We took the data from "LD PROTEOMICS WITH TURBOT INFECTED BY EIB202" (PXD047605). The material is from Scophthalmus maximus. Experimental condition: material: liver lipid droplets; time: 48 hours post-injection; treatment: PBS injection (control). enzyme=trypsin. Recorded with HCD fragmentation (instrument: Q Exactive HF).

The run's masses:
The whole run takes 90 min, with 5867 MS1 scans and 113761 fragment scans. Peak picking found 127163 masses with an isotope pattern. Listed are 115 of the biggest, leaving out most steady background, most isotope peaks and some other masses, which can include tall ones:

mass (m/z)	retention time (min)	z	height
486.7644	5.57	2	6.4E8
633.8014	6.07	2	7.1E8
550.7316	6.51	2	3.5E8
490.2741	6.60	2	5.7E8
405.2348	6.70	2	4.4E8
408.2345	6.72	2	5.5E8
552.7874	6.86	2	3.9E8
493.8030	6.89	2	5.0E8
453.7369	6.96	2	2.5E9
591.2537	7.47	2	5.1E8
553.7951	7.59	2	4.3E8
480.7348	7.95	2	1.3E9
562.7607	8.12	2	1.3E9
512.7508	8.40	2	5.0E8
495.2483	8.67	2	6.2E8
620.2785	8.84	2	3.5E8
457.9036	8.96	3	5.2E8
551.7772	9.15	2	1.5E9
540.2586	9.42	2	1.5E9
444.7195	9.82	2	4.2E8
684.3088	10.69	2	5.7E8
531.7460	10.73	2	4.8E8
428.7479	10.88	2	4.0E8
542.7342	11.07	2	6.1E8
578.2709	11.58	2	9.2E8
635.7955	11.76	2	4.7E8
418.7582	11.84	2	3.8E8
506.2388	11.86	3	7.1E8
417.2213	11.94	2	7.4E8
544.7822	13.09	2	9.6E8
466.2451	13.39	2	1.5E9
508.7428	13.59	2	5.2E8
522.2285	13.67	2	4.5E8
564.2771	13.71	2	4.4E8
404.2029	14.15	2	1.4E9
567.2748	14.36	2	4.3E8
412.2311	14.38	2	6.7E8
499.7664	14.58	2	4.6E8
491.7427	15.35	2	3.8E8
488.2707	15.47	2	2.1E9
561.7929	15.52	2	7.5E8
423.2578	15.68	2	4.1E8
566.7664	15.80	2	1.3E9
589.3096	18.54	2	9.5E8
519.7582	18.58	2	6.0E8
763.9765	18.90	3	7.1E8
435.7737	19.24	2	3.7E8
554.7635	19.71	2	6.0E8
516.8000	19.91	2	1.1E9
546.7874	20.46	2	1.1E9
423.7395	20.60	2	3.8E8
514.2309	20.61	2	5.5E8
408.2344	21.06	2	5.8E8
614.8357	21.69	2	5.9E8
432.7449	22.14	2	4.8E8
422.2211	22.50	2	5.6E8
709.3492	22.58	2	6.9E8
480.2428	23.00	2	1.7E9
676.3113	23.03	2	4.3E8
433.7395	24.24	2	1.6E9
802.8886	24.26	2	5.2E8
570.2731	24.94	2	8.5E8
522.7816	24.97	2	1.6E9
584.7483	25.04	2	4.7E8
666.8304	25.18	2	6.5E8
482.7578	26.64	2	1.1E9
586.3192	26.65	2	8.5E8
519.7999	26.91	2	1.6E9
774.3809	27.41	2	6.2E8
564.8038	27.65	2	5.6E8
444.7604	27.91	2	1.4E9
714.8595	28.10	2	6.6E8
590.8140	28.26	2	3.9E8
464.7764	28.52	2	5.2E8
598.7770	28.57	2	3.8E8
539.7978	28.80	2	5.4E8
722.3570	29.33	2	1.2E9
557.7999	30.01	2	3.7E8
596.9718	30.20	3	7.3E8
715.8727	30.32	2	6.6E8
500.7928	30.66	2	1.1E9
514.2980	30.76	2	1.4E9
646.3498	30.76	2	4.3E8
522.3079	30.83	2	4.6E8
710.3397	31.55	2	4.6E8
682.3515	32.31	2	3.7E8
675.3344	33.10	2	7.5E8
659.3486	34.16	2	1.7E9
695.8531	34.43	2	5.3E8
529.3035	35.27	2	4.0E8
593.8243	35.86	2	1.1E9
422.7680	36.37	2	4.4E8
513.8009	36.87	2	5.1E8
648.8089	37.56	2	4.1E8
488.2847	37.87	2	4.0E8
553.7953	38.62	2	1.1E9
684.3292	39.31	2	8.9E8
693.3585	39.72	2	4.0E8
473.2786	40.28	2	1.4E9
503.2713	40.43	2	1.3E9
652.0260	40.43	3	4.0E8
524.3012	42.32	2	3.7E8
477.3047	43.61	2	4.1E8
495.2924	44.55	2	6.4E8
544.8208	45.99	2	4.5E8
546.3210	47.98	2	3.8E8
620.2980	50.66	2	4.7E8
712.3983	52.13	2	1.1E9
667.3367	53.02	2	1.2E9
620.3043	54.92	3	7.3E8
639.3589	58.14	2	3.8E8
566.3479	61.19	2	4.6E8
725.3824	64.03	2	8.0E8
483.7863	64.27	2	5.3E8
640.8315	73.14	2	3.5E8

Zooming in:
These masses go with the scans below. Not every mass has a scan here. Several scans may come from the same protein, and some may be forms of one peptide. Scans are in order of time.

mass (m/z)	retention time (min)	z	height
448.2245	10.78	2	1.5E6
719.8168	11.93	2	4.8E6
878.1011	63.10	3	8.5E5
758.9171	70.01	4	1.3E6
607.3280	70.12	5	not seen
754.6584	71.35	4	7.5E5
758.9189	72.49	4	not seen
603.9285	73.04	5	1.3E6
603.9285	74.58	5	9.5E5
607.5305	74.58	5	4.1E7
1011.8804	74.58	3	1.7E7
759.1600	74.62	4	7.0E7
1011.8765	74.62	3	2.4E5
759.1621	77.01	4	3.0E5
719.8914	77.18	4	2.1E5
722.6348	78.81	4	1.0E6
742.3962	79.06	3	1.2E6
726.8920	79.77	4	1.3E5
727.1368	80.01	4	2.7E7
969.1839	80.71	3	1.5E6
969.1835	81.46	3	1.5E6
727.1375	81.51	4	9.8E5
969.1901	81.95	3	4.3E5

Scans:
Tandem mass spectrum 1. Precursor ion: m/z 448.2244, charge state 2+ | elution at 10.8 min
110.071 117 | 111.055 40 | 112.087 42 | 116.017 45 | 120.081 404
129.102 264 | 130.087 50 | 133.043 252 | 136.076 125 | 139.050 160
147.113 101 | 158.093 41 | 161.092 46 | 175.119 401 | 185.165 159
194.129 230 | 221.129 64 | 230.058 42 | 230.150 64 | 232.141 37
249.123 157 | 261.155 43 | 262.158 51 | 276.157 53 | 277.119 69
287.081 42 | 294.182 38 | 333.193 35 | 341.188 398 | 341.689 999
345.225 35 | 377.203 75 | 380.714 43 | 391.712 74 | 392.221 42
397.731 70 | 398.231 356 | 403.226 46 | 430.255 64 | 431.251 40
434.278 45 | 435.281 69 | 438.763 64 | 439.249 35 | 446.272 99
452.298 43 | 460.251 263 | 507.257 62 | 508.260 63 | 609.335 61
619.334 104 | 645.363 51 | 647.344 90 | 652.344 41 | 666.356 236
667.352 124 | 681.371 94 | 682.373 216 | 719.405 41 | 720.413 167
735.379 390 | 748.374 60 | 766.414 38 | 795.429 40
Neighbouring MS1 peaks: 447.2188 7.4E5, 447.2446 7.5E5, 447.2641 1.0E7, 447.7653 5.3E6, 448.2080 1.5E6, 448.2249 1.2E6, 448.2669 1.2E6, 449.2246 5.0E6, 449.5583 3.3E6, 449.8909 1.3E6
Suggested sequence: not identified

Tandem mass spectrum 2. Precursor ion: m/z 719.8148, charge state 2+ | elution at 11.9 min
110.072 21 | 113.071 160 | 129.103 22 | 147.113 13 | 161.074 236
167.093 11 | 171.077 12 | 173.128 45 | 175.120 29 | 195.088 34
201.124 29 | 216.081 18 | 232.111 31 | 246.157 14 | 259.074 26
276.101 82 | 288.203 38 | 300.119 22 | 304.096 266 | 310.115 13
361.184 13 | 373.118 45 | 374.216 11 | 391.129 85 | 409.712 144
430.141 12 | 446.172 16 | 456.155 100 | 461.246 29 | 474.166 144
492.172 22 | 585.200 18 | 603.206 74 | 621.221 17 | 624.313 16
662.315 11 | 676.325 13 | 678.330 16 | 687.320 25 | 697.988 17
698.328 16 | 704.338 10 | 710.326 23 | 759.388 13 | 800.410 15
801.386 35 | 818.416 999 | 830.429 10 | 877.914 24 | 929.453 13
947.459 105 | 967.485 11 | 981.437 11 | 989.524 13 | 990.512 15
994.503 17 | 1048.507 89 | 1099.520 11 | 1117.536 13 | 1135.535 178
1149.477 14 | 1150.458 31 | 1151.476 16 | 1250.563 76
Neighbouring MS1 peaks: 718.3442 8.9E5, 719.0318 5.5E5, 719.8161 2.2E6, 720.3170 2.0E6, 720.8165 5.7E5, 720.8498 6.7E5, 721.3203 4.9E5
Suggested sequence: [+57.0215]-MDSTEPPYSQAR
Conf.: 85%
Other possibilities: other (prob. 15%)
Identified fragments: y1 +R (175.120); y2 +A (246.157); y3 +Q (374.216); y4 +S (461.246); y5 +Y (624.313); y6 2+ +P (361.184); y7 +P (818.416); y7 2+ (409.712); y8 +E (947.459); y9 +T (1048.507); y10 +S (1135.535); y11 +D (1250.563); b2 +[+57.0215]-MD (304.096); b3 +S (391.129); b4 +T (492.172); b5 +E (621.221); y6-NH3 (704.338); y7-H2O (800.410); y7-NH3 (801.386); y8-H2O (929.453); y10-H2O (1117.536); b3-H2O (373.118); b4-H2O (474.166); b5-H2O (603.206); a1 (161.074); a2 (276.101)

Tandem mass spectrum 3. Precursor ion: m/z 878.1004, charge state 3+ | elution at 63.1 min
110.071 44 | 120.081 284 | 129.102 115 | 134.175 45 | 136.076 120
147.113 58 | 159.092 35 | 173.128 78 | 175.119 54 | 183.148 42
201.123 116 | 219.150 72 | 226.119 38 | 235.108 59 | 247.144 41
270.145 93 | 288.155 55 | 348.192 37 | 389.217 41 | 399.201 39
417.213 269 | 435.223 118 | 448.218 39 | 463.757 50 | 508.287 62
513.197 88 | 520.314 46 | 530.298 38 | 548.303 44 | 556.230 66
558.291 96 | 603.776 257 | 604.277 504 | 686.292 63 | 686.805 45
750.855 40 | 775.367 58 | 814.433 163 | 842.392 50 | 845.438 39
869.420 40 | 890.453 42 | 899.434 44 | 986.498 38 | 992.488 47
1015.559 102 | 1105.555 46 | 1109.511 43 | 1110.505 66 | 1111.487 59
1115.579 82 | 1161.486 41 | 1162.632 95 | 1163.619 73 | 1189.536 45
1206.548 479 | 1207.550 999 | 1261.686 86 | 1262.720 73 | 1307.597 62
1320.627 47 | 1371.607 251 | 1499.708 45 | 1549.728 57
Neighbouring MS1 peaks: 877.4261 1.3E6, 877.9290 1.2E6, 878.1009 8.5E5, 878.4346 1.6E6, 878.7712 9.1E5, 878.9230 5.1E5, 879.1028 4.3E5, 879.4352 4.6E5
Suggested sequence: no peptide assigned

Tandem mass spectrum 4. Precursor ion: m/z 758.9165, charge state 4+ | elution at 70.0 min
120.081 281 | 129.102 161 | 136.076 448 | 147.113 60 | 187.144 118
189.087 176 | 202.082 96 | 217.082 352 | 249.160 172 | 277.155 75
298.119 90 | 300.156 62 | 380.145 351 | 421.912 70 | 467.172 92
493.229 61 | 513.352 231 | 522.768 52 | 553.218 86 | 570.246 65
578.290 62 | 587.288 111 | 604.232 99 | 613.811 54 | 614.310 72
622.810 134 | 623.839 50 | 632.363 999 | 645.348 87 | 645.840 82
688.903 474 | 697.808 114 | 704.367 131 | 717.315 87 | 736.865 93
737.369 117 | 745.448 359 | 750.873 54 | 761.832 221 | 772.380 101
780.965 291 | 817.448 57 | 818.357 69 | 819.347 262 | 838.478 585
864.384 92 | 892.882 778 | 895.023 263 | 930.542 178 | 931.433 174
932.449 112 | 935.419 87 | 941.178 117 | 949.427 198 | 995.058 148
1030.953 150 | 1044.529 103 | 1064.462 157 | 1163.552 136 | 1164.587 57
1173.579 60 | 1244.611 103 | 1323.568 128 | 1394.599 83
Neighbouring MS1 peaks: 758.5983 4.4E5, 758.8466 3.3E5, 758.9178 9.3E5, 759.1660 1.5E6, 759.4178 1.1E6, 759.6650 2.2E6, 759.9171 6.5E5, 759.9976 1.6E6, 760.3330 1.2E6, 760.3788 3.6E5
Suggested sequence: KDGNGSGTTLLEALDAILPPSRPTDKPLR
Conf.: 90%
Other possibilities: none found
Identified fragments: y4 (513.352); y11 2+ (632.363); y11 3+ (421.912); y12 2+ +L (688.903); y13 2+ +I (745.448); y14 2+ +A (780.965); y15 2+ +D (838.478); y16 2+ +L (895.023); y17 2+ +A (930.542); y18 2+ +E (995.058); b8 (717.315); b9 +T (818.357); b11 +LL (1044.529); b11 2+ (522.768); b12 +E (1173.579); b12 2+ (587.288); b13 +A (1244.611); b13 2+ (622.810); b15 2+ +LD (736.865); b16 2+ +A (772.380); b12-H2O 2+ (578.290); b13-H2O 2+ (613.811); GSG internal (202.082); ALD internal (300.156); b13-H2O 2+ M+1 (614.310); b15 2+ M+1 (737.369)
Likely interfering peptide: SEYIFDGAAC[+57.0215]VEAFLHC[+57.0215]C[+57.0215]K, 3+, precursor 759.66. Ions: y1 (147.113); b2 (217.082); b3 (380.145); y3 (467.172); b4 (493.229); y4 (604.232); y6 (864.384); y7 (935.419); y8 (1064.462); y10 (1323.568); y11 (1394.599)

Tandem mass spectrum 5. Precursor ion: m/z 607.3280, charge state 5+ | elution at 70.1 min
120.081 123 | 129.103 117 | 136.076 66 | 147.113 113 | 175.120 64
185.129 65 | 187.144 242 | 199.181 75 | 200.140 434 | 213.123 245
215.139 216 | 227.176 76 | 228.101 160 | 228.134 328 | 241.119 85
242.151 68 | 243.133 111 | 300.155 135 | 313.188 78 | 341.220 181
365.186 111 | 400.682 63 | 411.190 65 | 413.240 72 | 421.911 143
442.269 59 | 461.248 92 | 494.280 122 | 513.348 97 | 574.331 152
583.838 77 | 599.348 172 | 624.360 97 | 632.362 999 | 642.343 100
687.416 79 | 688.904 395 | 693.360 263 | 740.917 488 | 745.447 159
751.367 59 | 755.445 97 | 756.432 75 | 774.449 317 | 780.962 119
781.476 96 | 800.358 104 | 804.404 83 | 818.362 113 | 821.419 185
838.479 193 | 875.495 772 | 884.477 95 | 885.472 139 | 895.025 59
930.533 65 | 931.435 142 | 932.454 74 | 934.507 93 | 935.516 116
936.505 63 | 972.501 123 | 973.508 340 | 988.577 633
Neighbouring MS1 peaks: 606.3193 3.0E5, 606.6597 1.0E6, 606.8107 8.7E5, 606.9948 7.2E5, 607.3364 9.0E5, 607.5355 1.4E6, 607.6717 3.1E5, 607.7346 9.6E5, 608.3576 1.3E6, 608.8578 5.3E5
Same neutral mass as scan 4, in a different charge state and at about the same time. Recurring here: that scan's y11 2+, y11 3+, y12 2+, y13 2+, y14 2+, y15 2+, y16 2+ and y17 2+.
Suggested sequence: KDGNGSGTTLLEALDAILPPSRPTDKPLR
Conf.: 90%
Other possibilities: none found
Identified fragments: y1 +R (175.120); y4 +KPL (513.348); y10 2+ (583.838); y11 2+ +P (632.362); y11 3+ (421.911); y12 2+ +L (688.904); y13 2+ +I (745.447); y14 2+ +A (780.962); y15 2+ +D (838.479); y16 2+ +L (895.025); y17 2+ +A (930.533); b9 (818.362); b10 +L (931.435); b18 2+ (885.472); b5-NH3 2+ (228.101); b9-H2O (800.358); b9-H2O 2+ (400.682); b20-H2O 2+ (973.508); ALD internal (300.155); LDAI internal (413.240)

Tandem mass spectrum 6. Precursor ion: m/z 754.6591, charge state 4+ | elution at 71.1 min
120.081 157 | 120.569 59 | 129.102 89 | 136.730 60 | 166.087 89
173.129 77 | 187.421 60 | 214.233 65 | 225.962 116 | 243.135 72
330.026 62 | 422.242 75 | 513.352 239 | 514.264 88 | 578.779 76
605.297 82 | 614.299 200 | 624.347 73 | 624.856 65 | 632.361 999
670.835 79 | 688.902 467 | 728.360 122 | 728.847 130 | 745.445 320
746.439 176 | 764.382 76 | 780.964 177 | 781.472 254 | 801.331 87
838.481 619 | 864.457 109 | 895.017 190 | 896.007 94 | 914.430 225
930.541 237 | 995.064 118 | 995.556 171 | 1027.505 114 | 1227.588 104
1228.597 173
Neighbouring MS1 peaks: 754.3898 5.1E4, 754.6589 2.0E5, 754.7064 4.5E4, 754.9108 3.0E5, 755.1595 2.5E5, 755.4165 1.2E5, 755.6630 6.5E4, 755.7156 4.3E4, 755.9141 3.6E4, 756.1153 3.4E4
Suggested sequence: KDGN[-17.0265]GSGTTLLEALDAILPPSRPTDKPLR
Conf.: 35%
Other possibilities: other (prob. 65%)
Identified fragments: y4 (513.352); y11 2+ (632.361); y12 2+ +L (688.902); y13 2+ +I (745.445); y14 2+ +A (780.964); y15 2+ +D (838.481); y16 2+ +L (895.017); y17 2+ +A (930.541); y18 2+ +E (995.064); b9 (801.331); b10 +L (914.430); b11 +L (1027.505); b11 2+ (514.264); b12 2+ +E (578.779); b13 +A (1227.588); b13 2+ (614.299); b14 2+ +L (670.835); b15 2+ +D (728.360); b13-H2O 2+ (605.297); LE internal (243.135); y14 2+ M+1 (781.472)

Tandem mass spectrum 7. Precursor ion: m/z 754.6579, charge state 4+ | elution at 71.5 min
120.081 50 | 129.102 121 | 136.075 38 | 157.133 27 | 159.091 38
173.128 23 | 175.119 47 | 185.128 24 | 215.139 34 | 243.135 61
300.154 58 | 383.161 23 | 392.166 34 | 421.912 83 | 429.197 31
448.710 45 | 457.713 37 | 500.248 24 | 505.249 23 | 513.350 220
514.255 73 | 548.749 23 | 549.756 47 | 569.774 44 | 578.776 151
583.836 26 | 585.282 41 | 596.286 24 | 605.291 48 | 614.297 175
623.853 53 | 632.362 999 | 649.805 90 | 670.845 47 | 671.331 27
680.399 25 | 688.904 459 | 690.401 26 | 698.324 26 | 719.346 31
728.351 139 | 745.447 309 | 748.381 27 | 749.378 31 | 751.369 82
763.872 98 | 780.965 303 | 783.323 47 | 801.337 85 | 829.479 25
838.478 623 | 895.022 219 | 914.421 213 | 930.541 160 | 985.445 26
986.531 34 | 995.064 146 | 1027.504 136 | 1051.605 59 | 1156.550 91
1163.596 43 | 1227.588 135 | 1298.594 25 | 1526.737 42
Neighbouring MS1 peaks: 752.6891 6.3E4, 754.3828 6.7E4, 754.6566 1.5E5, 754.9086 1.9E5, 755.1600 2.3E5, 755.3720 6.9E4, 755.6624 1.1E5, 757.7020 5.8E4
Suggested sequence: KDGN[-17.0265]GSGTTLLEALDAILPPSRPTDKPLR
Conf.: 35%
Other possibilities: other (prob. 65%)
Identified fragments: y1 +R (175.119); y4 +KPL (513.350); y10 2+ (583.836); y11 2+ +P (632.362); y11 3+ (421.912); y12 2+ +L (688.904); y13 2+ +I (745.447); y14 2+ +A (780.965); y15 2+ +D (838.478); y16 2+ +L (895.022); y17 2+ +A (930.541); y18 2+ +E (995.064); y19 2+ +L (1051.605); b9 (801.337); b10 +L (914.421); b10 2+ (457.713); b11 +L (1027.504); b11 2+ (514.255); b12 +E (1156.550); b12 2+ (578.776); b13 +A (1227.588); b13 2+ (614.297); b14 2+ +L (670.845); b15 2+ +D (728.351); b16 +A (1526.737); b16 2+ (763.872); y11-NH3 2+ (623.853); y12-NH3 2+ (680.399); y15-H2O 2+ (829.479); b9-H2O (783.323); b9-H2O 2+ (392.166); b10-H2O 2+ (448.710); b11-H2O 2+ (505.249); b12-H2O 2+ (569.774); b13-H2O 2+ (605.291); b15-H2O 2+ (719.346); AL-CO internal (157.133); AL internal (185.128); TL internal (215.139); LE internal (243.135); ALD internal (300.154); EALD internal (429.197)

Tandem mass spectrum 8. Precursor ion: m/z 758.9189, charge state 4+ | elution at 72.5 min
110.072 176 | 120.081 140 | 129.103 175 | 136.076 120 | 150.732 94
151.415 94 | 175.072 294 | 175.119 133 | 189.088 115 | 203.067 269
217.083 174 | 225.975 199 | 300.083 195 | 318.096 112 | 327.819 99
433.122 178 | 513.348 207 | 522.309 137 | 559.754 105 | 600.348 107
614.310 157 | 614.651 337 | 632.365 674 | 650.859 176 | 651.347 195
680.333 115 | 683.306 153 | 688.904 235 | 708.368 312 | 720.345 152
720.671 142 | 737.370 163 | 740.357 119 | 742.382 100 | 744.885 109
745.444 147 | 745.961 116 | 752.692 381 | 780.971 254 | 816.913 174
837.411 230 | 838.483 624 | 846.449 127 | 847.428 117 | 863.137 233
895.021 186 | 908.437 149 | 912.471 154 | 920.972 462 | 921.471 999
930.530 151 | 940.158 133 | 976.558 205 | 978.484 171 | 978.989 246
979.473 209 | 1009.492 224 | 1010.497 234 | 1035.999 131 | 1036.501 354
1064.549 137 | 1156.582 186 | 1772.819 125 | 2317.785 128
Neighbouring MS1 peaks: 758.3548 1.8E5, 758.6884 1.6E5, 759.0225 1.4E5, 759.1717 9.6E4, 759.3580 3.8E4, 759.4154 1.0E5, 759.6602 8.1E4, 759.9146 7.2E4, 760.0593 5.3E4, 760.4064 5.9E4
Same precursor as scan 4, but 2 min later. The peaks in common include that scan's y4, y11 2+, y12 2+, y13 2+, y14 2+, y15 2+, y16 2+ and y17 2+.
Suggested sequence: KDGNGSGTTLLEALDAILPPSRPTDKPLR
Conf.: 90%
Other possibilities: none found
Identified fragments: y1 +R (175.119); y4 +KPL (513.348); y11 2+ (632.365); y12 2+ +L (688.904); y13 2+ +I (745.444); y14 2+ +A (780.971); y15 2+ +D (838.483); y16 2+ +L (895.021); y17 2+ +A (930.530)
Likely interfering peptide: DSDDPLSHIHFTAEGEVTFR, 3+, precursor 758.35. Ions: b2 (203.067); b4 (433.122); y5 (651.347); y6 (708.368); y7 (837.411); y9 (1009.492)

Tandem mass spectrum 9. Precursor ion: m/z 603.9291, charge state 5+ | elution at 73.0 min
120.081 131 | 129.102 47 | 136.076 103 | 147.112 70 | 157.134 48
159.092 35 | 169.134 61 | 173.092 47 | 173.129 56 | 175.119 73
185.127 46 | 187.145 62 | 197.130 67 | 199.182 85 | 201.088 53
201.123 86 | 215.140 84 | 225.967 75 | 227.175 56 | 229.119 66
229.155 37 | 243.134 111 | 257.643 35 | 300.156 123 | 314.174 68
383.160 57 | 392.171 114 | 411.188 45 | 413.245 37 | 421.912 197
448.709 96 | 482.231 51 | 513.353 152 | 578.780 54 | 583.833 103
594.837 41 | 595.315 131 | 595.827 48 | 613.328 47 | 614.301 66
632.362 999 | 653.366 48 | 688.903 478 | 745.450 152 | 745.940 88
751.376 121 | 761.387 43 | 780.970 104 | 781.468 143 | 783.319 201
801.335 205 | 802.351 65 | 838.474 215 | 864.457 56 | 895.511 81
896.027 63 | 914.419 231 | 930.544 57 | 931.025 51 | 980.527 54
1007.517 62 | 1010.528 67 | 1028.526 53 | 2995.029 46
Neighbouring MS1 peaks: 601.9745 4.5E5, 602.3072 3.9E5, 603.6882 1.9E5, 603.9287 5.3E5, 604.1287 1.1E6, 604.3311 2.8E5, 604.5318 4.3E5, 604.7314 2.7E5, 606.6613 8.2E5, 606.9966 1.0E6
Suggested sequence: KDGN[-17.0265]GSGTTLLEALDAILPPSRPTDKPLR
Conf.: 35%
Other possibilities: other (prob. 65%)
Identified fragments: y1 +R (175.119); y4 +KPL (513.353); y10 2+ (583.833); y11 2+ +P (632.362); y11 3+ (421.912); y12 2+ +L (688.903); y13 2+ +I (745.450); y14 2+ +A (780.970); y15 2+ +D (838.474); y17 2+ +AL (930.544); b9 (801.335); b10 +L (914.419); b12 2+ +LE (578.780); b13 2+ +A (614.301); b9-H2O (783.319); b9-H2O 2+ (392.171); b10-H2O 2+ (448.709); AL-CO internal (157.134); EA-CO internal (173.092); AL internal (185.127); TL-CO internal (187.145); TL-H2O internal (197.130); LL-CO internal (199.182); EA internal (201.088); LD-CO internal (201.123); TL internal (215.140); LL internal (227.175); LD internal (229.119); LE internal (243.134); ALD internal (300.156); LEA internal (314.174); y14 2+ M+1 (781.468)

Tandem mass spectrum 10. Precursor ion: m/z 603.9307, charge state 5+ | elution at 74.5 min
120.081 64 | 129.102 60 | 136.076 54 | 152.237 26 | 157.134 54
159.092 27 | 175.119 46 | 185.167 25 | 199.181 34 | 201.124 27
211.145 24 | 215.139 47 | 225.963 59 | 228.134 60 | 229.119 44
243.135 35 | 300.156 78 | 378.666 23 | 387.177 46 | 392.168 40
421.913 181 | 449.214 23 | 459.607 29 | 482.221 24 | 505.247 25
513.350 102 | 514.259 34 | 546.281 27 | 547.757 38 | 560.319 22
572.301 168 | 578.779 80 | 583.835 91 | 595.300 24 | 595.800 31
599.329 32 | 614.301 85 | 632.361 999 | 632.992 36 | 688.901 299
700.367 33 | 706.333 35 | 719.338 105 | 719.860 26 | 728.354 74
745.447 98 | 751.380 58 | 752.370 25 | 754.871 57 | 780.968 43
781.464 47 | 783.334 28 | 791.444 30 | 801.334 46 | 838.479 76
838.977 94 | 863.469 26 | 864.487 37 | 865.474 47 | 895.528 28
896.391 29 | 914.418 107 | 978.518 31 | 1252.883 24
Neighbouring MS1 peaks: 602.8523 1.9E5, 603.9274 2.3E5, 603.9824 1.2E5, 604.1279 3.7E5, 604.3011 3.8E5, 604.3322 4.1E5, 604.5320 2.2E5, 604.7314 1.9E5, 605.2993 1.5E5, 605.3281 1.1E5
Suggested sequence: KDGN[-17.0265]GSGTTLLEALDAILPPSRPTDKPLR
Conf.: 35%
Other possibilities: other (prob. 65%)
Identified fragments: y1 +R (175.119); y4 +KPL (513.350); y10 2+ (583.835); y11 2+ +P (632.361); y11 3+ (421.913); y12 2+ +L (688.901); y12 3+ (459.607); y13 2+ +I (745.447); y14 2+ +A (780.968); y15 2+ +D (838.479); b9 (801.334); b10 +L (914.418); b11 2+ +L (514.259); b12 2+ +E (578.779); b13 2+ +A (614.301); b15 2+ +LD (728.354); b9-H2O (783.334); b9-H2O 2+ (392.168); b11-H2O 2+ (505.247); b15-H2O 2+ (719.338); b16-H2O 2+ (754.871); LD-CO internal (201.124); LP internal (211.145); TL internal (215.139); LD internal (229.119); LE internal (243.135); ALD internal (300.156); y14 2+ M+1 (781.464); y15 2+ M+1 (838.977)

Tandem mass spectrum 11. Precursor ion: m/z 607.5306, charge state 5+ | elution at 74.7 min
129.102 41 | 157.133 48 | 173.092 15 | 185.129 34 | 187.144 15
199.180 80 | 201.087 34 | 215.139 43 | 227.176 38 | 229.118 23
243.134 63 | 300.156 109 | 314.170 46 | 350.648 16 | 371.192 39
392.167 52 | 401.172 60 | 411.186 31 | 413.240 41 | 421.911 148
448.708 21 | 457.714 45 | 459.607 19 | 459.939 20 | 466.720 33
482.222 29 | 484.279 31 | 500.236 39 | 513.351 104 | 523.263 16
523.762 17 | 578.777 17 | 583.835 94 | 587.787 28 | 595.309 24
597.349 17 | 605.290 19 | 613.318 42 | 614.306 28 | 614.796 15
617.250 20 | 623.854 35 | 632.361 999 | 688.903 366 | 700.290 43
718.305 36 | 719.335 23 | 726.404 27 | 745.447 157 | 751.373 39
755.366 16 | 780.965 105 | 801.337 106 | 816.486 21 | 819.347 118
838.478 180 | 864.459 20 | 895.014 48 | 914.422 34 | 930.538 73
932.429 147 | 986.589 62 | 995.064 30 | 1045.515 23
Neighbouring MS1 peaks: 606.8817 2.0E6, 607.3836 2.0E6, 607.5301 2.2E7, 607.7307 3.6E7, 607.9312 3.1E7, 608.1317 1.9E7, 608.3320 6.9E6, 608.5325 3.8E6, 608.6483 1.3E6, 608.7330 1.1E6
Compared with scan 8, the neutral mass is about 0.97 Da heavier. Shared peaks include that scan's y4, y11 2+, y12 2+, y13 2+, y14 2+, y15 2+, y16 2+ and y17 2+.
Suggested sequence: KDGN[+0.9840]GSGTTLLEALDAILPPSRPTDKPLR
Conf.: 90%
Other possibilities: none found
Identified fragments: y4 (513.351); y10 2+ (583.835); y11 2+ +P (632.361); y11 3+ (421.911); y12 2+ +L (688.903); y12 3+ (459.607); y13 2+ +I (745.447); y14 2+ +A (780.965); y15 2+ +D (838.478); y16 2+ +L (895.014); y17 2+ +A (930.538); y18 2+ +E (995.064); b7 (617.250); b8 +T (718.305); b9 +T (819.347); b10 +L (932.429); b10 2+ (466.720); b11 +L (1045.515); b11 2+ (523.263); b12 2+ +E (587.787); y11-NH3 2+ (623.854); b8-H2O (700.290); b8-H2O 2+ (350.648); b9-H2O (801.337); b9-H2O 2+ (401.172); b10-H2O (914.422); b10-H2O 2+ (457.714); b12-H2O 2+ (578.777); AL-CO internal (157.133); EA-CO internal (173.092); AL internal (185.129); TL-CO internal (187.144); LL-CO internal (199.180); EA internal (201.087); TL internal (215.139); LL internal (227.176); LD internal (229.118); LE internal (243.134); ALD internal (300.156); LEA internal (314.170); ALDA internal (371.192); LDAI internal (413.240); y12 3+ M+1 (459.939); b11 2+ M+1 (523.762)

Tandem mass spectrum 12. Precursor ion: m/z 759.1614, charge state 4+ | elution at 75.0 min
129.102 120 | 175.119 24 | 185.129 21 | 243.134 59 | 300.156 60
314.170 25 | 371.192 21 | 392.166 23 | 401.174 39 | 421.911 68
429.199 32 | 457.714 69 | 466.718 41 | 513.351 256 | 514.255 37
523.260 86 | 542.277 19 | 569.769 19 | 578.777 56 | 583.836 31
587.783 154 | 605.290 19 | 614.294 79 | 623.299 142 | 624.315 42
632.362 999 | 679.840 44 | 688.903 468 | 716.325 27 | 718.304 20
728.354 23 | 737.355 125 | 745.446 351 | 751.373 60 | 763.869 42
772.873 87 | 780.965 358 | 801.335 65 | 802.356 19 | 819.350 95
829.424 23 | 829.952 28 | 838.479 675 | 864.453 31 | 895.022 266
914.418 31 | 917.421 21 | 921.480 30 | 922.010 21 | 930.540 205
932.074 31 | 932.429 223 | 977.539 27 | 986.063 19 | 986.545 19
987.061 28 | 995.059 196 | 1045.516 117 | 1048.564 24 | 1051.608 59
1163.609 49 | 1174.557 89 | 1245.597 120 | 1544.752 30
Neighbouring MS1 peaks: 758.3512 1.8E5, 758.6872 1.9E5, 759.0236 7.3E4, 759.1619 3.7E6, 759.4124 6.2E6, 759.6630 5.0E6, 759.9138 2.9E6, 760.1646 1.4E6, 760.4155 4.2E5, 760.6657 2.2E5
Same neutral mass as scan 11, at another charge and at about the same time. Shared peaks include scan 11's y11 3+, y12 2+, y13 2+, y14 2+, y15 2+, y16 2+, y17 2+ and y18 2+.
Suggested sequence: KDGN[+0.9840]GSGTTLLEALDAILPPSRPTDKPLR
Conf.: 90%
Other possibilities: none found
Identified fragments: y1 +R (175.119); y4 +KPL (513.351); y10 2+ (583.836); y11 2+ +P (632.362); y11 3+ (421.911); y12 2+ +L (688.903); y13 2+ +I (745.446); y14 2+ +A (780.965); y15 2+ +D (838.479); y16 2+ +L (895.022); y17 2+ +A (930.540); y18 2+ +E (995.059); y19 2+ +L (1051.608); b8 (718.304); b9 +T (819.350); b10 +L (932.429); b10 2+ (466.718); b11 +L (1045.516); b11 2+ (523.260); b12 +E (1174.557); b12 2+ (587.783); b13 +A (1245.597); b13 2+ (623.299); b14 2+ +L (679.840); b15 2+ +D (737.355); b16 +A (1544.752); b16 2+ (772.873); b17 2+ +I (829.424); y18-H2O 2+ (986.063); y18-NH3 2+ (986.545); b9-H2O (801.335); b9-H2O 2+ (401.174); b10-H2O (914.418); b10-H2O 2+ (457.714); b11-H2O 2+ (514.255); b12-H2O 2+ (578.777); b13-H2O 2+ (614.294); b15-H2O 2+ (728.354); b16-H2O 2+ (763.869); AL internal (185.129); LE internal (243.134); ALD internal (300.156); LEA internal (314.170); ALDA internal (371.192); EALD internal (429.199)

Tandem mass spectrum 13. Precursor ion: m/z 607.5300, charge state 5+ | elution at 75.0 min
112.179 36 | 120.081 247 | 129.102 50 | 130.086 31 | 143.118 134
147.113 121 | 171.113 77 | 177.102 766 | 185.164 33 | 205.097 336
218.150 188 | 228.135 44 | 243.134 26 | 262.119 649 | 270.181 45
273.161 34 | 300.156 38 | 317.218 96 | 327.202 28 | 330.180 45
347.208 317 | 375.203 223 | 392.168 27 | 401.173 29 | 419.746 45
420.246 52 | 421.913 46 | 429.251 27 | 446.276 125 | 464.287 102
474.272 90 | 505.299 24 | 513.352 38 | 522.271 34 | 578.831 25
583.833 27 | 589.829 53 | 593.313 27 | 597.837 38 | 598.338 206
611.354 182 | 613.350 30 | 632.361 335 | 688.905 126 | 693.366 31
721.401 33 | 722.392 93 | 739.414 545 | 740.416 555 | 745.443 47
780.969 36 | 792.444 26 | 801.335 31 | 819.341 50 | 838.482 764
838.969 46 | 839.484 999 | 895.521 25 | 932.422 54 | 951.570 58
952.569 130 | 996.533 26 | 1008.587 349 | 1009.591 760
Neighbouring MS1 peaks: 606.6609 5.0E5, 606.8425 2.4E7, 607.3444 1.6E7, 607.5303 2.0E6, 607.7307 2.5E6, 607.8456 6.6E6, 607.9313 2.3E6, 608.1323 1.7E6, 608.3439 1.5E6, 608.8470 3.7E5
The same neutral mass as scan 12, at another charge and at about the same time. Recurring here: scan 12's y4, y10 2+, y11 2+, y11 3+, y12 2+, y13 2+, y14 2+ and y15 2+.
Suggested sequence: KDGN[+0.9840]GSGTTLLEALDAILPPSRPTDKPLR
Conf.: 75%
Other possibilities: other (prob. 25%)
Identified fragments: y4 (513.352); y10 2+ (583.833); y11 2+ +P (632.361); y11 3+ (421.913); y12 2+ +L (688.905); y13 2+ +I (745.443); y14 2+ +A (780.969); y15 2+ +D (838.482); b9 (819.341); b10 +L (932.422); y5-NH3 (611.354); b9-H2O (801.335); b9-H2O 2+ (401.173); a3 (273.161)

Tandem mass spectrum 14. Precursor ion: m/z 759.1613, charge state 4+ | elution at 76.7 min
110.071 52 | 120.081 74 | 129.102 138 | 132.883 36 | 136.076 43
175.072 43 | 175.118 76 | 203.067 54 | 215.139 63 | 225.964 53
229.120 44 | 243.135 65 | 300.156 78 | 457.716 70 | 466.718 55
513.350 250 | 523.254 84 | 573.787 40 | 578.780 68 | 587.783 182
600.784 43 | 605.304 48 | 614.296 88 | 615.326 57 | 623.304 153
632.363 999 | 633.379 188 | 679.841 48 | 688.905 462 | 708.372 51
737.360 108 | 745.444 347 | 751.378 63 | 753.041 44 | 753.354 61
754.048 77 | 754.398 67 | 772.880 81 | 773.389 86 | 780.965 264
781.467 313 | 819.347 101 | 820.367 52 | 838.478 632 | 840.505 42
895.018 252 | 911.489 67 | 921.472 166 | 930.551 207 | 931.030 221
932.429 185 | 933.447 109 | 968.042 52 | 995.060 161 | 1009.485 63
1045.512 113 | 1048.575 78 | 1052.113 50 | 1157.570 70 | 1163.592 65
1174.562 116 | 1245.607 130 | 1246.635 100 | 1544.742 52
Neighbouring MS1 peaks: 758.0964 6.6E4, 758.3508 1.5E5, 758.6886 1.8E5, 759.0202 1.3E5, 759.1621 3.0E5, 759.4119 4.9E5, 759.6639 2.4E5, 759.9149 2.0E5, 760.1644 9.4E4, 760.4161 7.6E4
Same precursor as scan 12, but 2 min later. Shared peaks include that scan's y11 2+, y12 2+, y13 2+, y14 2+, y15 2+, y16 2+, y17 2+ and y18 2+.
Suggested sequence: KDGN[+0.9840]GSGTTLLEALDAILPPSRPTDKPLR
Conf.: 80%
Other possibilities: other (prob. 20%)
Identified fragments: y1 +R (175.118); y4 +KPL (513.350); y11 2+ (632.363); y12 2+ +L (688.905); y13 2+ +I (745.444); y14 2+ +A (780.965); y15 2+ +D (838.478); y16 2+ +L (895.018); y17 2+ +A (930.551); y18 2+ +E (995.060); b9 (819.347); b10 +L (932.429); b10 2+ (466.718); b11 +L (1045.512); b11 2+ (523.254); b12 +E (1174.562); b12 2+ (587.783); b13 +A (1245.607); b13 2+ (623.304); b14 2+ +L (679.841); b15 2+ +D (737.360); b16 +A (1544.742); b16 2+ (772.880); b10-H2O 2+ (457.716); b12-H2O 2+ (578.780); b13-H2O 2+ (614.296); TL internal (215.139); LD internal (229.120); LE internal (243.135); ALD internal (300.156); y14 2+ M+1 (781.467)

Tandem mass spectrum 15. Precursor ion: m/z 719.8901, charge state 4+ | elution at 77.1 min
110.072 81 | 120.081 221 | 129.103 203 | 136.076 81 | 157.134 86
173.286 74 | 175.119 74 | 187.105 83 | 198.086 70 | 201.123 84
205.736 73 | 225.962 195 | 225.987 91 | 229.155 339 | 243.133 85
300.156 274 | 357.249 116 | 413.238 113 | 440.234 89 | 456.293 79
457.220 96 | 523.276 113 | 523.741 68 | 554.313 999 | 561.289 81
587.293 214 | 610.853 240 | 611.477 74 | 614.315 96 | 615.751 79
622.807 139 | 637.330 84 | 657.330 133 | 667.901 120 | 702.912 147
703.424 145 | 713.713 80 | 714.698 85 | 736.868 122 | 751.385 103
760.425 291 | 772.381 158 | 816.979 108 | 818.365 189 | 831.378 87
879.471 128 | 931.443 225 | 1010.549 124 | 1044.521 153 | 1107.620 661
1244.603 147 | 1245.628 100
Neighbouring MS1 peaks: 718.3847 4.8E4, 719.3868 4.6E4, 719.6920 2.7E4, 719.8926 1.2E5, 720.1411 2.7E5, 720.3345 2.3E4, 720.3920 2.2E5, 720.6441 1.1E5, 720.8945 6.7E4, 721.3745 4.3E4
Against scan 5, the neutral mass is about 156.07 Da lighter. Shared peaks include scan 5's b9 and b10. Shifted by that mass, divided by the ion's charge: that scan's y11 2+ to 554.313 (y10 2+ here), y12 2+ to 610.853 (y11 2+ here), y14 2+ to 702.912 (y13 2+ here), y15 2+ to 760.425 (y14 2+ here), y16 2+ to 816.979 (y15 2+ here).
Suggested sequence: KDGNGSGTTLLEALDAILPPSRPTDKPL
Conf.: 90%
Other possibilities: none found
Identified fragments: y2 +PL (229.155); y3 +K (357.249); y9 (1010.549); y10 +P (1107.620); y10 2+ (554.313); y11 2+ +L (610.853); y13 2+ +AI (702.912); y14 2+ +D (760.425); y15 2+ +L (816.979); b9 (818.365); b10 +L (931.443); b11 +L (1044.521); b12 2+ +E (587.293); b13 +A (1244.603); b13 2+ (622.807); b15 2+ +LD (736.868); b16 2+ +A (772.381); b10-H2O 2+ (457.220); LE internal (243.133); ALD internal (300.156); LDAI internal (413.238)

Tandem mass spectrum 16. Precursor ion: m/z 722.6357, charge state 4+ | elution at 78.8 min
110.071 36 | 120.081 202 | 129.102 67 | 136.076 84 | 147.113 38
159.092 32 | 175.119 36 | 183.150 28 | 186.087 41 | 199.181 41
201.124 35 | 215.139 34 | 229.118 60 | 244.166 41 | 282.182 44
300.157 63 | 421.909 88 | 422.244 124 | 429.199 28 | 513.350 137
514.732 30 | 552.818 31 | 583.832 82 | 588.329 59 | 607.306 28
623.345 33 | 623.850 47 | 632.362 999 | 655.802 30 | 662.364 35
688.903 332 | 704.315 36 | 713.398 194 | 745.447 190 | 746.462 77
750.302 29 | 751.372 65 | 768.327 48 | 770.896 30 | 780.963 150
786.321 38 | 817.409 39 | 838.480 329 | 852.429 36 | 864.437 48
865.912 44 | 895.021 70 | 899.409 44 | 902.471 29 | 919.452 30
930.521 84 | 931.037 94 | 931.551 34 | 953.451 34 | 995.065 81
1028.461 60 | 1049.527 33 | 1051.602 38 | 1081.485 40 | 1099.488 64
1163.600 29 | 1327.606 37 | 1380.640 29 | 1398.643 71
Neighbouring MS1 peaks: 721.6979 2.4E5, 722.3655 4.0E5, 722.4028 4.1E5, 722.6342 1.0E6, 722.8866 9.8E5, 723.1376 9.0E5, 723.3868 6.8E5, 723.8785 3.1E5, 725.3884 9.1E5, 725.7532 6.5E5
Suggested sequence: DGN[-17.0265]GSGTTLLEALDAILPPSRPTDKPLR
Conf.: 35%
Other possibilities: other (prob. 65%)
Identified fragments: y1 +R (175.119); y4 +KPL (513.350); y10 2+ (583.832); y11 2+ +P (632.362); y11 3+ (421.909); y12 2+ +L (688.903); y13 2+ +I (745.447); y14 2+ +A (780.963); y15 2+ +D (838.480); y16 2+ +L (895.021); y18 2+ +EA (995.065); y19 2+ +L (1051.602); b9 (786.321); b10 +L (899.409); b11 +E (1028.461); b12 +A (1099.488); b14 +LD (1327.606); b15 +A (1398.643); y11-NH3 2+ (623.850); b12-H2O (1081.485); b15-H2O (1380.640); LD-CO internal (201.124); TL internal (215.139); LD internal (229.118); ALD internal (300.157); EALD internal (429.199); y11 3+ M+1 (422.244)

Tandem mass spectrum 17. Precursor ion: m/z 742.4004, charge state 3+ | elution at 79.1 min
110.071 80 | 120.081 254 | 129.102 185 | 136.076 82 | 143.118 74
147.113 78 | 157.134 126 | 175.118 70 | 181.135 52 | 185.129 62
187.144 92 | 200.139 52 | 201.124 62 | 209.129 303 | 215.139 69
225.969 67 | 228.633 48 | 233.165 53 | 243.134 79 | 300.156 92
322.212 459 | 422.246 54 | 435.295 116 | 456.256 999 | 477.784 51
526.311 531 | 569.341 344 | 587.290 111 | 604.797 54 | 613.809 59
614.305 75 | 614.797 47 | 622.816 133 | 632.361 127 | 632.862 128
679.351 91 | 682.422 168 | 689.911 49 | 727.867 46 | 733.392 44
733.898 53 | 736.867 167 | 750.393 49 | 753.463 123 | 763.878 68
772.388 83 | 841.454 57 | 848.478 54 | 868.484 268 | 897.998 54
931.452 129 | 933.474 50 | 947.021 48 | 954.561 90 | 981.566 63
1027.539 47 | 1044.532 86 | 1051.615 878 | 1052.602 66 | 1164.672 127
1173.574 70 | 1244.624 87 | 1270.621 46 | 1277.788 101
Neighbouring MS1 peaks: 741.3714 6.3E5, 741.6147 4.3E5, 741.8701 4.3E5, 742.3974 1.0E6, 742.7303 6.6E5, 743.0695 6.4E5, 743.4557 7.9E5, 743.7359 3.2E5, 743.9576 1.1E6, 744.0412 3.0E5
Against scan 15, the neutral mass is about 651.35 Da lighter. Shared peaks include that scan's b10, b11, b12 2+, b13, b13 2+, b15 2+ and b16 2+. Moved by the same mass, divided by the ion's charge: scan 15's y10 to 456.256 (y4 here), y10 2+ to 228.633 (y4 2+ here).
Suggested sequence: KDGNGSGTTLLEALDAILPPSR
Conf.: 90%
Other possibilities: none found
Identified fragments: y1 +R (175.118); y4 +PPS (456.256); y4 2+ (228.633); y5 +L (569.341); y6 +I (682.422); y7 +A (753.463); y8 +D (868.484); y9 +L (981.566); y10 +A (1052.602); b10 (931.452); b11 +L (1044.532); b12 +E (1173.574); b12 2+ (587.290); b13 +A (1244.624); b13 2+ (622.816); b14 2+ +L (679.351); b15 2+ +D (736.867); b16 2+ +A (772.388); b13-H2O 2+ (613.809); b13-NH3 2+ (614.305); b15-H2O 2+ (727.867); b16-NH3 2+ (763.878); ALD internal (300.156)

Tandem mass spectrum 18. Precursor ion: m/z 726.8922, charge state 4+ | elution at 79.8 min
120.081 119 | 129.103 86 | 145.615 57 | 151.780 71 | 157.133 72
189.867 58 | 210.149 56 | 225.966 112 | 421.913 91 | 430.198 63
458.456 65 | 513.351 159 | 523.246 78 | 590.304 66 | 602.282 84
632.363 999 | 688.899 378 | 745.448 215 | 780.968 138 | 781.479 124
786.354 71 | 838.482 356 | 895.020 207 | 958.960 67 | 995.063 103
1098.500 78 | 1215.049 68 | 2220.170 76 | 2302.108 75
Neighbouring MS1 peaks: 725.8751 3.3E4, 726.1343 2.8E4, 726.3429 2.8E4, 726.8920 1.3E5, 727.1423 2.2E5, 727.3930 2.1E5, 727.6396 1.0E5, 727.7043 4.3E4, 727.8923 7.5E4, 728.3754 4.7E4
Against scan 5, this peptide measures about 128.06 Da lighter. Shared peaks include that scan's y4, y11 2+, y11 3+, y12 2+, y13 2+, y14 2+, y15 2+ and y16 2+.
Suggested sequence: DGNGSGTTLLEALDAILPPSRPTDKPLR
Conf.: 90%
Other possibilities: none found
Identified fragments: y4 (513.351); y11 2+ (632.363); y11 3+ (421.913); y12 2+ +L (688.899); y13 2+ +I (745.448); y14 2+ +A (780.968); y15 2+ +D (838.482); y16 2+ +L (895.020); y18 2+ +EA (995.063); b12-H2O (1098.500)

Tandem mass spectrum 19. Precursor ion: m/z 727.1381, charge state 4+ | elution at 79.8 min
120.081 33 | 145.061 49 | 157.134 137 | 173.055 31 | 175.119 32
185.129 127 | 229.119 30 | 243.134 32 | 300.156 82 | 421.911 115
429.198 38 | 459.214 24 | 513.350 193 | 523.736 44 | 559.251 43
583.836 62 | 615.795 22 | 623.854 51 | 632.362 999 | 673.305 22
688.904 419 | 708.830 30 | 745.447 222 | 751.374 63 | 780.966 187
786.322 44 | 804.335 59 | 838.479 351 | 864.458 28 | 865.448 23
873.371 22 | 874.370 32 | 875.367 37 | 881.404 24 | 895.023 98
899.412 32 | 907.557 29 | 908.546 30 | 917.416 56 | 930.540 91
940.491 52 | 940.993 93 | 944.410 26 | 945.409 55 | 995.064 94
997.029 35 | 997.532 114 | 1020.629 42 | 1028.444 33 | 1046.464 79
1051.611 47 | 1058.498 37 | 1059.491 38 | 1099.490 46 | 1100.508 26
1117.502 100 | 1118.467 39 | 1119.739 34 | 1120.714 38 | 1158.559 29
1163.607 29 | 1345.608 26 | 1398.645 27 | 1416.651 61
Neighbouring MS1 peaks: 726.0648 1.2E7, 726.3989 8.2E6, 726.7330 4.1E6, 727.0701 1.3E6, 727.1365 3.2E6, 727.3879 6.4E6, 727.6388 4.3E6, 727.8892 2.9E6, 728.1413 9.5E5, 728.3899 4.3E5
Relative to scan 18, this peptide measures about 0.98 Da heavier. The peaks in common include that scan's y11 2+, y11 3+, y12 2+, y13 2+, y14 2+, y15 2+, y16 2+ and y18 2+.
Suggested sequence: DGN[+0.9840]GSGTTLLEALDAILPPSRPTDKPLR
Conf.: 80%
Other possibilities: other (prob. 20%)
Identified fragments: y1 +R (175.119); y4 +KPL (513.350); y10 2+ (583.836); y11 2+ +P (632.362); y11 3+ (421.911); y12 2+ +L (688.904); y13 2+ +I (745.447); y14 2+ +A (780.966); y15 2+ +D (838.479); y16 2+ +L (895.023); y17 2+ +A (930.540); y18 2+ +E (995.064); y19 2+ +L (1051.611); b2 +DG (173.055); b9 (804.335); b10 +L (917.416); b11 +E (1046.464); b12 +A (1117.502); b14 +LD (1345.608); b15 +A (1416.651); y11-NH3 2+ (623.854); b9-H2O (786.322); b10-H2O (899.412); b12-H2O (1099.490); b15-H2O (1398.645); a2 (145.061); AL-CO internal (157.134); AL internal (185.129); LD internal (229.119); LE internal (243.134); ALD internal (300.156); EALD internal (429.198)

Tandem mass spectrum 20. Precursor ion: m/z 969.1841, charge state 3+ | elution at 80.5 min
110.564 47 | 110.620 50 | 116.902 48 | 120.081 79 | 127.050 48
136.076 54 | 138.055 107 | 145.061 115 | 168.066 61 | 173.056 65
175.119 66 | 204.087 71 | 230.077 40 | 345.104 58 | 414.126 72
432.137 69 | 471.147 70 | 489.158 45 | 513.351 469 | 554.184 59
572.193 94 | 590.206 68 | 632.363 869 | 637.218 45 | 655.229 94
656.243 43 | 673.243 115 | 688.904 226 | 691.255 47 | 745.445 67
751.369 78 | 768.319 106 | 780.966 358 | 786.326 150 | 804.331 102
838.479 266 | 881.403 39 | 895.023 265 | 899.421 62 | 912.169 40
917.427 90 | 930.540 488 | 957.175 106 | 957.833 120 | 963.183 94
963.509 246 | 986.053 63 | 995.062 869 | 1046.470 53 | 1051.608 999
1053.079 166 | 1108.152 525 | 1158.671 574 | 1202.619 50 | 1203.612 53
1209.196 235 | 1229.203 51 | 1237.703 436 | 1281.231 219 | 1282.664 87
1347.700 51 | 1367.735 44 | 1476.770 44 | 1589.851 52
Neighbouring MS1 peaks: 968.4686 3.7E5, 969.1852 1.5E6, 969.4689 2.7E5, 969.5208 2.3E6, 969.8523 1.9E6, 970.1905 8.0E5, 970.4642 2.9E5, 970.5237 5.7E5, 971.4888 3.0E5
Against scan 18, the neutral mass is about 0.99 Da heavier. Recurring here: that scan's y4, y11 2+, y12 2+, y13 2+, y14 2+, y15 2+, y16 2+ and y18 2+.
Suggested sequence: DGN[+0.9840]GSGTTLLEALDAILPPSRPTDKPLR
Conf.: 95%
Other possibilities: none found
Identified fragments: y1 +R (175.119); y4 +KPL (513.351); y11 2+ (632.363); y12 2+ +L (688.904); y13 2+ +I (745.445); y14 2+ +A (780.966); y15 2+ +D (838.479); y16 2+ +L (895.023); y17 2+ +A (930.540); y18 2+ +E (995.062); y19 2+ +L (1051.608); y20 2+ +L (1108.152); y21 2+ +T (1158.671); y22 2+ +T (1209.196); y23 2+ +G (1237.703); y24 2+ +S (1281.231); b2 +DG (173.056); b4 +N[+0.9840]G (345.104); b5 +S (432.137); b6 +G (489.158); b7 +T (590.206); b8 +T (691.255); b9 +L (804.331); b10 +L (917.427); b11 +E (1046.470); y18-H2O 2+ (986.053); y23-NH3 2+ (1229.203); b5-H2O (414.126); b6-H2O (471.147); b7-H2O (572.193); b8-H2O (673.243); b9-H2O (786.326); a2 (145.061); parent-H2O 3+ (963.183); parent-NH3 3+ (963.509); GN[+0.9840]G internal (230.077)

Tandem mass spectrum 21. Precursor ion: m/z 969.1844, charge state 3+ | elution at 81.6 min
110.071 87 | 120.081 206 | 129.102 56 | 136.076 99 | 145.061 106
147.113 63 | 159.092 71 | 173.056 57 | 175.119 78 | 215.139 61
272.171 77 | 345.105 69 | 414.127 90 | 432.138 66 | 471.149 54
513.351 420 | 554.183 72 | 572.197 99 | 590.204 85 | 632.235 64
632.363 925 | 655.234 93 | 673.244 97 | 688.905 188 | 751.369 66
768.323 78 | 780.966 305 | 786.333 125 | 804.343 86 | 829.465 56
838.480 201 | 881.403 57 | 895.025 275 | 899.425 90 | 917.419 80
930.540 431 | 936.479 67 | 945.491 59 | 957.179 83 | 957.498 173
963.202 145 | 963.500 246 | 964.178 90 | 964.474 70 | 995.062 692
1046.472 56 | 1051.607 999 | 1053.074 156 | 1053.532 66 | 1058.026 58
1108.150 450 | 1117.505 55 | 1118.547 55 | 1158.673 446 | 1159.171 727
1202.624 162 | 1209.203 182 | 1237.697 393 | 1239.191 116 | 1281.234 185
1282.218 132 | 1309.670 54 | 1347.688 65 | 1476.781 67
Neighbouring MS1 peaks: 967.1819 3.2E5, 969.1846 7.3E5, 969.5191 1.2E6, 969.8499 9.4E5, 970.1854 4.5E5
Same precursor as scan 20. The peaks in common include that scan's y17 2+, y18 2+, y19 2+, y20 2+, y21 2+, y22 2+, y23 2+ and y24 2+.
Suggested sequence: DGN[+0.9840]GSGTTLLEALDAILPPSRPTDKPLR
Conf.: 95%
Other possibilities: none found
Identified fragments: y1 +R (175.119); y4 +KPL (513.351); y11 2+ (632.363); y12 2+ +L (688.905); y14 2+ +AI (780.966); y15 2+ +D (838.480); y16 2+ +L (895.025); y17 2+ +A (930.540); y18 2+ +E (995.062); y19 2+ +L (1051.607); y20 2+ +L (1108.150); y21 2+ +T (1158.673); y22 2+ +T (1209.203); y23 2+ +G (1237.697); y24 2+ +S (1281.234); b2 +DG (173.056); b4 +N[+0.9840]G (345.105); b5 +S (432.138); b7 +GT (590.204); b9 +TL (804.343); b10 +L (917.419); b11 +E (1046.472); b12 +A (1117.505); b26 2+ (1309.670); y15-H2O 2+ (829.465); b5-H2O (414.127); b6-H2O (471.149); b7-H2O (572.197); b8-H2O (673.244); b9-H2O (786.333); a2 (145.061); parent-NH3 3+ (963.500); TL internal (215.139); y21 2+ M+1 (1159.171)

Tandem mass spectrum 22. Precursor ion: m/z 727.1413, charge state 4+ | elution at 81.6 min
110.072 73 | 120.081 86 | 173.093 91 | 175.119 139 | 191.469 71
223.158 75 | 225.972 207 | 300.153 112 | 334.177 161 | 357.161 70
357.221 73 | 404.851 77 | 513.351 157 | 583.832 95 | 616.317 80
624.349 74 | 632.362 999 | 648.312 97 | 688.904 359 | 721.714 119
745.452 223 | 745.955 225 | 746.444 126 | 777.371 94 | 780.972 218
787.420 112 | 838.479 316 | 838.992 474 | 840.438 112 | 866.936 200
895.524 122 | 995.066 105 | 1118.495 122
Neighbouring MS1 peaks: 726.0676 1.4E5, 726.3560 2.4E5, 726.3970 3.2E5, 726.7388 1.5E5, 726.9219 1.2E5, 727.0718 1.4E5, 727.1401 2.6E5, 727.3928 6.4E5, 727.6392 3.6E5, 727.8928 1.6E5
Suggested sequence: DGNGSGTTLLEALDAILPPSRPTDKPLR with an M+1 precursor
Conf.: 70%
Other possibilities: DGN[+0.9840]GSGTTLLEALDAILPPSRPTDKPLR (prob. 20%)
Either deamidation, or the instrument picked a heavier isotope.
Identified fragments for the leading candidate: y1 +R (175.119); y4 +KPL (513.351); y10 2+ (583.832); y11 2+ +P (632.362); y12 2+ +L (688.904); y13 2+ +I (745.452); y14 2+ +A (780.972); y15 2+ +D (838.479); y18 2+ +EAL (995.066); ALD internal (300.153); y13 2+ M+1 (745.955)

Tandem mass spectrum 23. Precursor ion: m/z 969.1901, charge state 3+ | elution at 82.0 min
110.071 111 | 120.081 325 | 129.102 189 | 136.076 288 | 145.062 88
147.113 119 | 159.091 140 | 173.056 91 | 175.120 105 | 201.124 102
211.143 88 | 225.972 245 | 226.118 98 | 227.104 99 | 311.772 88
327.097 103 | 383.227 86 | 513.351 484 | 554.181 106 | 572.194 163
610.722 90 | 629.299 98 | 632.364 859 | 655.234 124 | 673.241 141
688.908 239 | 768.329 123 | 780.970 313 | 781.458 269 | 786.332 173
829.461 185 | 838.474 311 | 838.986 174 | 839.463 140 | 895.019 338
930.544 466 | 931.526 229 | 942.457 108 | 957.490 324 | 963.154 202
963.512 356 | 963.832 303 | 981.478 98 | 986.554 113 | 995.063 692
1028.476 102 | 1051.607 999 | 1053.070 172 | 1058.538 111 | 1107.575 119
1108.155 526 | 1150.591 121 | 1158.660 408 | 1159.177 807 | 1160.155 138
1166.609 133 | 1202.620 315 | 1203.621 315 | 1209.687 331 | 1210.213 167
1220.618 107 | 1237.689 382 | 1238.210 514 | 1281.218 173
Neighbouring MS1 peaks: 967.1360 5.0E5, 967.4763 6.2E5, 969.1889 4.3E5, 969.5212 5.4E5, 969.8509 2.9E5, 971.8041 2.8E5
The same precursor as scan 21 and at about the same time. Shared peaks include scan 21's y16 2+, y17 2+, y18 2+, y19 2+, y20 2+, y21 2+, y23 2+ and y24 2+.
Suggested sequence: DGN[+0.9840]GSGTTLLEALDAILPPSRPTDKPLR
Conf.: 70%
Other possibilities: DGNGSGTTLLEALDAILPPSRPTDKPLR with an M+1 precursor (prob. 15%)
Either deamidation, or the instrument picked a heavier isotope.
Identified fragments for the leading candidate: y1 +R (175.120); y4 +KPL (513.351); y11 2+ (632.364); y12 2+ +L (688.908); y14 2+ +AI (780.970); y15 2+ +D (838.474); y16 2+ +L (895.019); y17 2+ +A (930.544); y18 2+ +E (995.063); y19 2+ +L (1051.607); y20 2+ +L (1108.155); y21 2+ +T (1158.660); y23 2+ +GT (1237.689); y24 2+ +S (1281.218); b2 +DG (173.056); y15-H2O 2+ (829.461); y18-NH3 2+ (986.554); b4-H2O (327.097); b7-H2O (572.194); b8-H2O (673.241); b9-H2O (786.332); a2 (145.062); parent-NH3 3+ (963.512); LP internal (211.143)

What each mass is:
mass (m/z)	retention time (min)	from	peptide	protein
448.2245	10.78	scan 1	unknown	-
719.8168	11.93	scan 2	[+57.0215]-MDSTEPPYSQAR	Elongation factor 1-alpha (A0A6A4RWJ6)
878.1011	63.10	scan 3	unknown	-
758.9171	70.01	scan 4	KDGNGSGTTLLEALDAILPPSRPTDKPLR	Elongation factor 1-alpha (A0A6A4RWJ6)
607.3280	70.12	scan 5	KDGNGSGTTLLEALDAILPPSRPTDKPLR	Elongation factor 1-alpha (A0A6A4RWJ6)
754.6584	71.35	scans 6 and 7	KDGN[-17.0265]GSGTTLLEALDAILPPSRPTDKPLR (only a guess)	Elongation factor 1-alpha (A0A6A4RWJ6), if the peptide is right
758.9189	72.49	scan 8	KDGNGSGTTLLEALDAILPPSRPTDKPLR	Elongation factor 1-alpha (A0A6A4RWJ6)
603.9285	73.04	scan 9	KDGN[-17.0265]GSGTTLLEALDAILPPSRPTDKPLR (only a guess)	Elongation factor 1-alpha (A0A6A4RWJ6), if the peptide is right
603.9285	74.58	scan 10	KDGN[-17.0265]GSGTTLLEALDAILPPSRPTDKPLR (only a guess)	Elongation factor 1-alpha (A0A6A4RWJ6), if the peptide is right
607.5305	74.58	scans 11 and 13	KDGN[+0.9840]GSGTTLLEALDAILPPSRPTDKPLR	Elongation factor 1-alpha (A0A6A4RWJ6)
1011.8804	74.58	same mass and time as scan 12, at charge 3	KDGN[+0.9840]GSGTTLLEALDAILPPSRPTDKPLR	Elongation factor 1-alpha (A0A6A4RWJ6)
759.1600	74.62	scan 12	KDGN[+0.9840]GSGTTLLEALDAILPPSRPTDKPLR	Elongation factor 1-alpha (A0A6A4RWJ6)
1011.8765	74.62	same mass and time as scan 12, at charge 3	KDGN[+0.9840]GSGTTLLEALDAILPPSRPTDKPLR	Elongation factor 1-alpha (A0A6A4RWJ6)
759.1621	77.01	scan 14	KDGN[+0.9840]GSGTTLLEALDAILPPSRPTDKPLR (uncertain)	Elongation factor 1-alpha (A0A6A4RWJ6), if the peptide is right
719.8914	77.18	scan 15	KDGNGSGTTLLEALDAILPPSRPTDKPL	Elongation factor 1-alpha (A0A6A4RWJ6)
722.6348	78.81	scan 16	DGN[-17.0265]GSGTTLLEALDAILPPSRPTDKPLR (only a guess)	Elongation factor 1-alpha (A0A6A4RWJ6), if the peptide is right
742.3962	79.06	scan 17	KDGNGSGTTLLEALDAILPPSR	Elongation factor 1-alpha (A0A6A4RWJ6)
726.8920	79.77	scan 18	DGNGSGTTLLEALDAILPPSRPTDKPLR	Elongation factor 1-alpha (A0A6A4RWJ6)
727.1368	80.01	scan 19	DGN[+0.9840]GSGTTLLEALDAILPPSRPTDKPLR (uncertain)	Elongation factor 1-alpha (A0A6A4RWJ6), if the peptide is right
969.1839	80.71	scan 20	DGN[+0.9840]GSGTTLLEALDAILPPSRPTDKPLR	Elongation factor 1-alpha (A0A6A4RWJ6)
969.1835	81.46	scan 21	DGN[+0.9840]GSGTTLLEALDAILPPSRPTDKPLR	Elongation factor 1-alpha (A0A6A4RWJ6)
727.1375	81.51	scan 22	DGNGSGTTLLEALDAILPPSRPTDKPLR with an M+1 precursor (uncertain)	Elongation factor 1-alpha (A0A6A4RWJ6)
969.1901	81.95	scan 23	DGN[+0.9840]GSGTTLLEALDAILPPSRPTDKPLR (uncertain)	Elongation factor 1-alpha (A0A6A4RWJ6)

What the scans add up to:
- Scans 2, 4, 5, 8, 11, 12, 15, 17, 18, 20, 21, 22 and 23: 5 peptides of Elongation factor 1-alpha (F2P81_023080, A0A6A4RWJ6). These scans cover residues 155-166 and 219-247 of its 462 residues. Scans 6, 7, 9, 10, 13, 14, 16 and 19 may belong here too.